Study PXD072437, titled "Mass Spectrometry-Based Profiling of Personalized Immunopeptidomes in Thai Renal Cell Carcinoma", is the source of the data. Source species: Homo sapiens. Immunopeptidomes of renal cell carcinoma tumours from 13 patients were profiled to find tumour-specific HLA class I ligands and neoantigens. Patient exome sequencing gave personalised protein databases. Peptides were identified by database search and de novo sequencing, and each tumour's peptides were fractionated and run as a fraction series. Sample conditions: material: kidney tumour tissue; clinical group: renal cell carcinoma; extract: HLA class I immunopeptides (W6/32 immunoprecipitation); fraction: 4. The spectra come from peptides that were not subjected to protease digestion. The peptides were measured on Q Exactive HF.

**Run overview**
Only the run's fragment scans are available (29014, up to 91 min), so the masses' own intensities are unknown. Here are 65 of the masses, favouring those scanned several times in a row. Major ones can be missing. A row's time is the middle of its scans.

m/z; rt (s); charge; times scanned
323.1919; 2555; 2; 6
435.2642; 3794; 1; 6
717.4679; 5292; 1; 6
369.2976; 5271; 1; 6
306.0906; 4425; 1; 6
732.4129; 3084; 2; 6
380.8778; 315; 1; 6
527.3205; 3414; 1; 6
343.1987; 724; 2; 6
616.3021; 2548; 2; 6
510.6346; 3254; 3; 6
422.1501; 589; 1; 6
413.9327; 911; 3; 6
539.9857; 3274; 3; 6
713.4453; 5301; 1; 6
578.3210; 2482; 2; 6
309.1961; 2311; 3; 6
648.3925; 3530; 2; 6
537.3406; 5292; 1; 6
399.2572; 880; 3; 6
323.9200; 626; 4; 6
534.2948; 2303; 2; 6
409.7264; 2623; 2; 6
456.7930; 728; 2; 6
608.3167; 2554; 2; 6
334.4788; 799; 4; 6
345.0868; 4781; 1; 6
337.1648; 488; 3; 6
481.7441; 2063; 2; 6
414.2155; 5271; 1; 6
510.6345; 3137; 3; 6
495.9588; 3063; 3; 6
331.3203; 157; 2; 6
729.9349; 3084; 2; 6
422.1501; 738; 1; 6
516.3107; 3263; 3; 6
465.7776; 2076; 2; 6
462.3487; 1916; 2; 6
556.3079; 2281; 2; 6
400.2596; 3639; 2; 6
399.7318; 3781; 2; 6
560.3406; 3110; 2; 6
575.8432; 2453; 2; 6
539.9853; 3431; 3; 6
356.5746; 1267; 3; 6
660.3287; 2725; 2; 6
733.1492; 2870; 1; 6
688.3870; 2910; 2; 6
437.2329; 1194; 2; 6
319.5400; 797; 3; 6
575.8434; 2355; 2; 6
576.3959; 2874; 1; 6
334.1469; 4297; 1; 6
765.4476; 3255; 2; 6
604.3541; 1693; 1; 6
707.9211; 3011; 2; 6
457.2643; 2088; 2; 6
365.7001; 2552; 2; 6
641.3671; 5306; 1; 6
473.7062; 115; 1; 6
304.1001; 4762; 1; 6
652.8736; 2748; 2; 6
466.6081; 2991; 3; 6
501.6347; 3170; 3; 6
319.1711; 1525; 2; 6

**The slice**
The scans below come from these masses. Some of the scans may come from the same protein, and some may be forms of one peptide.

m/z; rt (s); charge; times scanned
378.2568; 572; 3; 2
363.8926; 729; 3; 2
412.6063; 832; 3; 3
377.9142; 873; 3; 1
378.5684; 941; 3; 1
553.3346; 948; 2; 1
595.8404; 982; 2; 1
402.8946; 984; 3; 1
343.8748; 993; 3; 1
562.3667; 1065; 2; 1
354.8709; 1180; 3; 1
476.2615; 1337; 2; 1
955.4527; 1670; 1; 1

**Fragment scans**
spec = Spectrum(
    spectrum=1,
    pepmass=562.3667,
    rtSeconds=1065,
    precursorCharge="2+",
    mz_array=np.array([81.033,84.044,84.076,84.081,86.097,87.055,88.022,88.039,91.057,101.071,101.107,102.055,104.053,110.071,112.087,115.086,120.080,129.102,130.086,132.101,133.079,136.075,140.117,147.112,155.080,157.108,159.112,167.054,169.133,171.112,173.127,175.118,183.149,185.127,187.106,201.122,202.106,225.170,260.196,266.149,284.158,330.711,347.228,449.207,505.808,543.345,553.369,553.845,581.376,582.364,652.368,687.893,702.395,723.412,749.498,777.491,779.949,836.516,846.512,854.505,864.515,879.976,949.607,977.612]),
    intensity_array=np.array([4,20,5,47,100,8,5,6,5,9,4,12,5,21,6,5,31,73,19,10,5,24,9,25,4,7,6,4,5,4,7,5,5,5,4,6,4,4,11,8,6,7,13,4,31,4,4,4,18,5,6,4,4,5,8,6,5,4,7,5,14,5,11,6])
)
Peak assignments: Imm-K-NH3 = 84.08; Imm-L/I = 86.10; Imm-K = 101.11; Imm-R-NH3 = 112.09; y(1)-H2O+ = 129.10; y(1)-NH3+ = 130.09; y(1)+ = 147.11; y(2)+ = 260.20; internal PVS-H2O = 266.15; internal PVS = 284.16; b(6)-H2O++ = 330.71; y(3)+ = 347.23; y(5)+ = 543.35; precursor-NH3++ = 553.85; b(5)+ = 581.38; a(7)+ = 749.50; b(7)+ = 777.49; y(8)-H2O+ = 836.52; b(8)-H2O+ = 846.51; b(8)+ = 864.52; y(9)-H2O+ = 949.61; b(9)+ = 977.61
Rank 1: RLPLTPVSLK
How sure: highly likely
Source protein: Oncostatin-M-specific receptor subunit beta (OSMR, Q99650)

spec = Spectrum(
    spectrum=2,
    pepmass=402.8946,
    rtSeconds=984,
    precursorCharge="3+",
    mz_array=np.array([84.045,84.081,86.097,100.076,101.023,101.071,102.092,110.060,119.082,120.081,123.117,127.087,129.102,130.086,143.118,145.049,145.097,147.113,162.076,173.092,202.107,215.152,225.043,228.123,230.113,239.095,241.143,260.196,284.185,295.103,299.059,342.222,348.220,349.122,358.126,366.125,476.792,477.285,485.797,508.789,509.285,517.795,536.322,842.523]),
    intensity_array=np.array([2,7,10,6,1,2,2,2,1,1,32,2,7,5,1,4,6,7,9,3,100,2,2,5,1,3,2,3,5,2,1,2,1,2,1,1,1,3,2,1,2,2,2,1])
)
Peak assignments: Imm-Q-NH3 = 84.05; Imm-K-NH3 = 84.08; Imm-L/I = 86.10; Imm-Q = 101.07; y(1)-H2O+ = 129.10; y(1)-NH3+ = 130.09; a(2)+ = 145.10; y(1)+ = 147.11; b(2)+ = 173.09; y(2)+ = 260.20; y(8)-CH4SO++ = 485.80; y(8)-NH3++ = 509.29; y(8)++ = 517.80; y(7)-CH4SO+ = 842.52
Rank 1: ATQM(+15.99)VRMILK
How sure: about even
Not ruled out: ATQMVRM(+15.99)ILK, less likely
Source protein: T-complex protein 1 subunit epsilon (CCT5, P48643)

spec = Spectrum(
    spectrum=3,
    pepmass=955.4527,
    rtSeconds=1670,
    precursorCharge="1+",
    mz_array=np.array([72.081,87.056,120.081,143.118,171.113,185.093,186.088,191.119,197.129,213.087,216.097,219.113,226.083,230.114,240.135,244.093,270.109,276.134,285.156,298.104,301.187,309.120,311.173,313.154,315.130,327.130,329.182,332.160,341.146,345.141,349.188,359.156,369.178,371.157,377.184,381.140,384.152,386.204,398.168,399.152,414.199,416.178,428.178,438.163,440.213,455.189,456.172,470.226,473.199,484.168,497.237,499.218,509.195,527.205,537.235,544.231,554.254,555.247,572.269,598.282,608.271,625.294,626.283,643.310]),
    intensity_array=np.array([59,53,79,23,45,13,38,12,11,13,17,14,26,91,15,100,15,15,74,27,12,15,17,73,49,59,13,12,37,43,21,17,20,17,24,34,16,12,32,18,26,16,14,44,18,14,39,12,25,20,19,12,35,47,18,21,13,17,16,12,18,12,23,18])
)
Peak assignments: Imm-V = 72.08; Imm-N = 87.06; Imm-F = 120.08; a(2)+ = 143.12; b(2)+ = 171.11; internal TGA = 230.11; internal GAF = 276.13; b(3)+ = 285.16; y(2)+ = 313.15; internal ANE = 315.13; internal NET-H2O = 327.13; internal NET = 345.14; internal ETGA = 359.16; internal TGAF = 377.18; a(4)+ = 386.20; b(4)+ = 414.20; internal ANET = 416.18; b(5)-H2O+ = 497.24; b(6)-H2O+ = 554.25; b(6)-NH3+ = 555.25; b(6)+ = 572.27; b(7)-H2O+ = 625.29; b(7)-NH3+ = 626.28; b(7)+ = 643.31
Rank 1: VANETGAFF
How sure: almost certain
Source protein: Transitional endoplasmic reticulum ATPase (VCP, P55072)

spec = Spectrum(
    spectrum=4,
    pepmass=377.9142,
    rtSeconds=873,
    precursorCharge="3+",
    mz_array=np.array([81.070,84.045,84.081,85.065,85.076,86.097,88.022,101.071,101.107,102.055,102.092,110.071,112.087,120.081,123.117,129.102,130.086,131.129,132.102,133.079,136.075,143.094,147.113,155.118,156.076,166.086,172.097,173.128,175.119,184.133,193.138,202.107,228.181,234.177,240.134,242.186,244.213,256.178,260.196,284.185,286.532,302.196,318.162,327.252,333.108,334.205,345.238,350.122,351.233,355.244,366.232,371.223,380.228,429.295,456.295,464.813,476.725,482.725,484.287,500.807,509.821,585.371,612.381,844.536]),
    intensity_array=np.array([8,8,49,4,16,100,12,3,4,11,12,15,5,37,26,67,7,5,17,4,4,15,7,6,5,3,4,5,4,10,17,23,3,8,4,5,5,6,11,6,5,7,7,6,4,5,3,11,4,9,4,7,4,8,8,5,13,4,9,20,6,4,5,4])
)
Peak assignments: Imm-E-H2O = 84.05; Imm-K-NH3 = 84.08; Imm-L/I = 86.10; Imm-K = 101.11; Imm-E = 102.06; Imm-R-NH3 = 112.09; y(1)+ = 132.10; a(2)+ = 228.18; y(2)-H2O+ = 242.19; b(2)+ = 256.18; y(2)+ = 260.20; a(3)+ = 327.25; b(3)+ = 355.24; b(6)-H2O++ = 371.22; b(6)++ = 380.23; a(4)+ = 456.30; b(4)+ = 484.29; b(5)+ = 612.38
Rank 1: RVVEKFLKI
How sure: almost certain
Source protein: Exportin-6 (XPO6, Q96QU8)

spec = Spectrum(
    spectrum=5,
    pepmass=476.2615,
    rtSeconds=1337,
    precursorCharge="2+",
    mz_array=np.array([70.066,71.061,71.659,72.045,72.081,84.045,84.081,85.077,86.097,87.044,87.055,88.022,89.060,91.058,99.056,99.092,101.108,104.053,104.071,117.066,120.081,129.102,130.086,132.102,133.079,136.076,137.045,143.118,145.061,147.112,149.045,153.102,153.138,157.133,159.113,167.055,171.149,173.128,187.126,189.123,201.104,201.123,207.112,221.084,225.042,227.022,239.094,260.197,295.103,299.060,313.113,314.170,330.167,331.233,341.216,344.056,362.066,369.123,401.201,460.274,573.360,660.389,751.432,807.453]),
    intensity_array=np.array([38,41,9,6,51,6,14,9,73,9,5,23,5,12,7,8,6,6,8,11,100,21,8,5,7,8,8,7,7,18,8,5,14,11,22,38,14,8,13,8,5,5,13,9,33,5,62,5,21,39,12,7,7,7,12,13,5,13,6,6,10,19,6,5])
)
Peak assignments: Imm-E-H2O = 84.05; Imm-K-NH3 = 84.08; Imm-L/I = 86.10; Imm-K = 101.11; a(2)+ = 117.07; Imm-F = 120.08; y(1)-H2O+ = 129.10; y(1)-NH3+ = 130.09; b(2)+ = 145.06; y(1)+ = 147.11; y(2)+ = 260.20; internal LEA = 314.17; internal SLE = 330.17; y(3)+ = 331.23; internal SLEA = 401.20; y(4)+ = 460.27; y(5)+ = 573.36; y(6)+ = 660.39; y(7)+ = 807.45
Rank 1: GSFSLEALK
How sure: almost certain
Source protein: NEDD4-binding protein 2 (N4BP2, Q86UW6)

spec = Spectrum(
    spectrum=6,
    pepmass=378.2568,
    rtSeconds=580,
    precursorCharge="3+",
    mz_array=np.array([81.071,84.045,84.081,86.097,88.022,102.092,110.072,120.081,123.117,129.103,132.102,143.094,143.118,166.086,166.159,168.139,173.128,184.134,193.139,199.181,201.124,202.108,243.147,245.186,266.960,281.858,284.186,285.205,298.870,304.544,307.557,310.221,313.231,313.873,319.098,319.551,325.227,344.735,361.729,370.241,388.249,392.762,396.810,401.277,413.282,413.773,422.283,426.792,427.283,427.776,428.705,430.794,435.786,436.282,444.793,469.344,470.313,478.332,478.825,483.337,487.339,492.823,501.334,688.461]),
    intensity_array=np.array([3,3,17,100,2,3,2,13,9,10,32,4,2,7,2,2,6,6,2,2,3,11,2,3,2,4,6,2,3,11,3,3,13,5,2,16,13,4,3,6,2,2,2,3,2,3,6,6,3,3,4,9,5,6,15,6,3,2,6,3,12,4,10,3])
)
Peak assignments: Imm-K-NH3 = 84.08; Imm-L/I = 86.10; Imm-F = 120.08; y(1)+ = 132.10; internal SL-CO = 173.13; internal SL = 201.12; y(2)+ = 245.19; b(2)+ = 285.21; b(5)++ = 344.74; b(6)++ = 388.25; b(7)-H2O++ = 435.79; b(7)-NH3++ = 436.28; b(7)++ = 444.79; b(8)-NH3++ = 492.82; b(8)++ = 501.33; b(5)+ = 688.46
Rank 1: KRKFKSLLL
How sure: almost certain
Source protein: Two pore channel protein 1 (TPCN1, Q9ULQ1)

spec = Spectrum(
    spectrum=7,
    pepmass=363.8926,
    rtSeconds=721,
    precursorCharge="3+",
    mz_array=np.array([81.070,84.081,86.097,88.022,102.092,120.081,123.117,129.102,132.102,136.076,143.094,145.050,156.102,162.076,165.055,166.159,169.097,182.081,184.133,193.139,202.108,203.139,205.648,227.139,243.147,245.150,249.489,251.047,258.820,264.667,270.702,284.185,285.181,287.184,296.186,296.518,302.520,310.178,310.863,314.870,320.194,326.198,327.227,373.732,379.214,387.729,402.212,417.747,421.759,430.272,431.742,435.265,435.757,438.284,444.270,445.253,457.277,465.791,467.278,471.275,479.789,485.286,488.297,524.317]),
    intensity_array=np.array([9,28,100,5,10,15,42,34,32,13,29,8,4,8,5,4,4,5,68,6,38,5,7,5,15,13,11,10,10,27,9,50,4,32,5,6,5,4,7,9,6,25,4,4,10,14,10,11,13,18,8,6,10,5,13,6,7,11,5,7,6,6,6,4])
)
Peak assignments: Imm-L/I = 86.10; Imm-F = 120.08; y(1)+ = 132.10; y(2)+ = 203.14; b(2)-NH3+ = 296.19; b(6)-NH3++ = 379.21; b(6)++ = 387.73; b(7)-H2O++ = 435.27; b(7)-NH3++ = 435.76; b(7)++ = 444.27; b(8)-NH3++ = 471.28; b(8)++ = 479.79; internal RAFL = 488.30
Rank 1: RRSRAFLAL
How sure: highly likely
Source protein: Kunitz-type protease inhibitor 2 (SPINT2, O43291)

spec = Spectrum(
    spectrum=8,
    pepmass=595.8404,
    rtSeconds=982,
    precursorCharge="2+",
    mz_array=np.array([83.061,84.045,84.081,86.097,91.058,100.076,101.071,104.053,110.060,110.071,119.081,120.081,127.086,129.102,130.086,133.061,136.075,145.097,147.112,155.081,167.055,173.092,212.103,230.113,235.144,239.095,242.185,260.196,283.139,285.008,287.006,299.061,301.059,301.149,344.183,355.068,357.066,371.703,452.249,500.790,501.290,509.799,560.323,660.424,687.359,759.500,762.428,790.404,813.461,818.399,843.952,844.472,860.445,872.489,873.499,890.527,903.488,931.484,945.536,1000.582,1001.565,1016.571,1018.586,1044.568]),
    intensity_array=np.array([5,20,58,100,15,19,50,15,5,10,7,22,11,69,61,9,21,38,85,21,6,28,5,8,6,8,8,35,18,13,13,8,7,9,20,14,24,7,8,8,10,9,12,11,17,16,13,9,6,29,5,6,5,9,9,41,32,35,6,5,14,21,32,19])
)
Peak assignments: Imm-Q-NH3 = 84.05; Imm-K-NH3 = 84.08; Imm-L/I = 86.10; Imm-Q = 101.07; Imm-M = 104.05; y(1)-H2O+ = 129.10; y(1)-NH3+ = 130.09; a(2)+ = 145.10; y(1)+ = 147.11; b(2)-H2O+ = 155.08; b(2)+ = 173.09; internal TQ-H2O = 212.10; internal TQ = 230.11; y(2)-H2O+ = 242.19; y(2)+ = 260.20; b(3)-H2O+ = 283.14; b(3)+ = 301.15; b(6)++ = 344.18; y(8)++ = 509.80; y(9)++ = 560.32; y(5)+ = 660.42; b(6)+ = 687.36; a(7)+ = 790.40; b(7)+ = 818.40; y(7)-NH3+ = 873.50; y(7)+ = 890.53; a(8)+ = 903.49; b(8)+ = 931.48; y(8)-NH3+ = 1001.57; a(9)+ = 1016.57; y(8)+ = 1018.59; b(9)+ = 1044.57
Rank 1: ATQMVRMILK
How sure: almost certain
Source protein: T-complex protein 1 subunit epsilon (CCT5, P48643)

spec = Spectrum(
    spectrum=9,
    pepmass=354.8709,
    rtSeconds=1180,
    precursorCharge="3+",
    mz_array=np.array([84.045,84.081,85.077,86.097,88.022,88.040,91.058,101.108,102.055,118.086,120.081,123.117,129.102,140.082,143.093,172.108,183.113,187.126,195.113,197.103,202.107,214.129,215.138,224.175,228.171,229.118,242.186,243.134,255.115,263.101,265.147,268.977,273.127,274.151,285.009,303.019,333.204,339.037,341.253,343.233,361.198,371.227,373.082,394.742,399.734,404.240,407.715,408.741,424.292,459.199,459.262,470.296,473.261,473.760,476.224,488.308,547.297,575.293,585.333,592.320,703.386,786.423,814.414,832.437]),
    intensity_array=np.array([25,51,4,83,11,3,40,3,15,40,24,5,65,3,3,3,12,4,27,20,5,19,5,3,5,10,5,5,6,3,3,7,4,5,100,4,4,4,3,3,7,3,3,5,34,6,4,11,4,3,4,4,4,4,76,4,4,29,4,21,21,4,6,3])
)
Peak assignments: Imm-E-H2O = 84.05; Imm-K-NH3 = 84.08; Imm-L/I = 86.10; Imm-D = 88.04; Imm-K = 101.11; Imm-E = 102.06; y(1)+ = 118.09; Imm-F = 120.08; b(2)-NH3+ = 197.10; b(2)+ = 214.13; internal IE-CO = 215.14; internal VK = 228.17; y(2)-H2O+ = 229.12; internal KI = 242.19; internal IE = 243.13; internal FD = 263.10; a(3)+ = 333.20; internal VKI = 341.25; b(3)+ = 361.20; internal KIE = 371.23; b(7)-H2O++ = 399.73; b(7)++ = 408.74; b(4)-NH3+ = 459.20; y(4)-H2O+ = 470.30; b(8)++ = 473.26; b(8)++ isotope = 473.76; b(4)+ = 476.22; y(4)+ = 488.31; a(5)+ = 547.30; b(5)+ = 575.29; b(6)+ = 703.39; y(7)-NH3+ = 832.44
Rank 1: GRFDVKIEV
How sure: almost certain
Source protein: Sodium/potassium-transporting ATPase subunit beta-1 (ATP1B1, P05026)

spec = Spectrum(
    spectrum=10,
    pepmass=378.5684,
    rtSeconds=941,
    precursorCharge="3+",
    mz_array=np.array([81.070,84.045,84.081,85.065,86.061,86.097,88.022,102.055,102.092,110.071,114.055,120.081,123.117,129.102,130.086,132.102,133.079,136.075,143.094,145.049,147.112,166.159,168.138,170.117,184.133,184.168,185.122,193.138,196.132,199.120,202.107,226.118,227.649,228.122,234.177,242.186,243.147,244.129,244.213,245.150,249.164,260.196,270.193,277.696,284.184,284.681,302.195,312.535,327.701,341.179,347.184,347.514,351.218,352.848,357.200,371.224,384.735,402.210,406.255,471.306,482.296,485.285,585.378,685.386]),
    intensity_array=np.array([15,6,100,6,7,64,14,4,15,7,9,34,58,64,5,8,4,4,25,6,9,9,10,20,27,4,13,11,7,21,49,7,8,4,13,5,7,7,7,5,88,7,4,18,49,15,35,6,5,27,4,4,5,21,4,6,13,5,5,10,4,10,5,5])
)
Peak assignments: none
Rank 1: no reliable match

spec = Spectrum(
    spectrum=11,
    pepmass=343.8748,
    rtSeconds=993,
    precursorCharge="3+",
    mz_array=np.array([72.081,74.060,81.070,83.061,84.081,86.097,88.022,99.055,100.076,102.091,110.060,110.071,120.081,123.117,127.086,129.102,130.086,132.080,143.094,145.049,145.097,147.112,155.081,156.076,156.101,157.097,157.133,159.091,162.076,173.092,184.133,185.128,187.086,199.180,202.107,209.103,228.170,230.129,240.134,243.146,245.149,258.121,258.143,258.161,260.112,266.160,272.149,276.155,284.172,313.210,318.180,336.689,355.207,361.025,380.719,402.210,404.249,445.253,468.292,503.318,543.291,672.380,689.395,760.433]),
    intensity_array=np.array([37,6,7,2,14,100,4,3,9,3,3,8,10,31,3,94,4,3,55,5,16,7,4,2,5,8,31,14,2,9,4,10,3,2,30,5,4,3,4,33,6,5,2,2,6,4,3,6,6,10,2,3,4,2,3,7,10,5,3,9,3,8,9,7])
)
Peak assignments: Imm-V = 72.08; y(1)++ = 74.06; Imm-K-NH3 = 84.08; Imm-L/I = 86.10; a(2)+ = 129.10; y(1)-NH3+ = 130.09; y(1)+ = 147.11; b(2)+ = 157.10; internal LA-CO = 157.13; Imm-W = 159.09; internal LA = 185.13; internal VK = 228.17; internal AW-CO = 230.13; internal AW = 258.12; y(2)-H2O+ = 258.14; y(2)+ = 276.16; y(5)-NH3++ = 336.69; y(6)++ = 380.72; y(3)+ = 404.25; y(4)+ = 503.32; internal WVKE = 543.29; y(5)+ = 689.40; y(6)+ = 760.43
Rank 1: GVLAWVKEK
How sure: almost certain
Source protein: Interleukin-32 (IL32, P24001)

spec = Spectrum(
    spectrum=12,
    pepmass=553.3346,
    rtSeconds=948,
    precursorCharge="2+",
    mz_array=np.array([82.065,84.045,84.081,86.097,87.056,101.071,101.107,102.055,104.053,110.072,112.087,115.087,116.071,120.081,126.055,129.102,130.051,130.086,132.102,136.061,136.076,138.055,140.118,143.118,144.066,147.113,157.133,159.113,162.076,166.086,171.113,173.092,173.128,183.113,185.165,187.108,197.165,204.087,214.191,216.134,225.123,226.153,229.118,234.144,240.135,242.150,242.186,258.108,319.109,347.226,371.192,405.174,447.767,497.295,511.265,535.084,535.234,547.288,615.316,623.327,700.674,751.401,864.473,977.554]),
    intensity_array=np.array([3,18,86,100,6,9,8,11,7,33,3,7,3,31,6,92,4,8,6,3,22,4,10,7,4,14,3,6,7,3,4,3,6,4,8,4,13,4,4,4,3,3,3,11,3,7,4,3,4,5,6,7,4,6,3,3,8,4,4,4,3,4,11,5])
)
Peak assignments: Imm-E-H2O = 84.05; Imm-K-NH3 = 84.08; Imm-L/I = 86.10; Imm-Q = 101.07; a(1)+ = 101.11; Imm-E = 102.06; Imm-F = 120.08; y(1)-H2O+ = 129.10; y(1)-NH3+ = 130.09; y(1)+ = 147.11; a(2)+ = 214.19; y(2)-H2O+ = 216.13; y(2)+ = 234.14; b(2)+ = 242.19; y(3)+ = 347.23; internal IQE = 371.19; internal QEF = 405.17; y(6)+ = 751.40; y(7)+ = 864.47; y(8)+ = 977.55
Rank 1: KIIQEFLSK
How sure: almost certain
Source protein: DNA mismatch repair protein Msh2 (MSH2, P43246)

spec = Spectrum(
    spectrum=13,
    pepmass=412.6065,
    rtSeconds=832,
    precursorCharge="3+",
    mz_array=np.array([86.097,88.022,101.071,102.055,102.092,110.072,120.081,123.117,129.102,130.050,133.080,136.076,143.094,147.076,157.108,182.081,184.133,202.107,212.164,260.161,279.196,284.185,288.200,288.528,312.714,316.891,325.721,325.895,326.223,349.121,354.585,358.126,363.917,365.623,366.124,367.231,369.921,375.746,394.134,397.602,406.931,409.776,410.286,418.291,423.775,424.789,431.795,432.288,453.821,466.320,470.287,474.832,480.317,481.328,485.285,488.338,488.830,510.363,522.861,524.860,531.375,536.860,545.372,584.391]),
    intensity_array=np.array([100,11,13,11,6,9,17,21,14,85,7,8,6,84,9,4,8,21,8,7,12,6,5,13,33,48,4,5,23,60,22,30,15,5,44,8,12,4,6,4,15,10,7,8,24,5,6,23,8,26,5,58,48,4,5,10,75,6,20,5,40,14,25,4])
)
Peak assignments: Imm-L/I = 86.10; Imm-Q = 101.07; y(1)-NH3+ = 130.05; y(1)+ = 147.08; b(2)++ = 157.11; y(2)+ = 260.16; b(6)-NH3++ = 367.23; b(6)++ = 375.75; precursor-NH3+++ = 406.93; b(7)-NH3++ = 423.78; b(7)++ = 432.29; b(8)-NH3++ = 480.32; b(8)++ = 488.83; b(9)-NH3++ = 536.86; b(9)++ = 545.37
Rank 1: RRLPRALLLQ
How sure: highly likely
Source protein: Protein O-glucosyltransferase 3 (POGLUT3, Q7Z4H8)

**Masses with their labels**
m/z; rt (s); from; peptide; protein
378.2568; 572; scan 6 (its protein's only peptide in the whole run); KRKFKSLLL; TPCN1 (rests on one peptide)
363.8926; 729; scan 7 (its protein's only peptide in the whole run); RRSRAFLAL; SPINT2 (rests on one peptide)
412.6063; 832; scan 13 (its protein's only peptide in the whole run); RRLPRALLLQ; POGLUT3 (rests on one peptide)
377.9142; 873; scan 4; RVVEKFLKI; XPO6
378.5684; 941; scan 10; no label; -
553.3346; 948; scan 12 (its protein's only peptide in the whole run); KIIQEFLSK; MSH2 (rests on one peptide)
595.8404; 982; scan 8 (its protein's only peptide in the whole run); ATQMVRMILK; CCT5 (rests on one peptide)
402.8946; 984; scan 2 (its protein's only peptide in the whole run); ATQM(+15.99)VRMILK (site uncertain); CCT5 (rests on one peptide)
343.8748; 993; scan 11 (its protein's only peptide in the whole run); GVLAWVKEK; IL32 (rests on one peptide)
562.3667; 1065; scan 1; RLPLTPVSLK; OSMR
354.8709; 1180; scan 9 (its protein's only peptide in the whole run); GRFDVKIEV; ATP1B1 (rests on one peptide)
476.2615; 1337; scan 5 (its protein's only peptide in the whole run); GSFSLEALK; N4BP2 (rests on one peptide)
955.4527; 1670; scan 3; VANETGAFF; VCP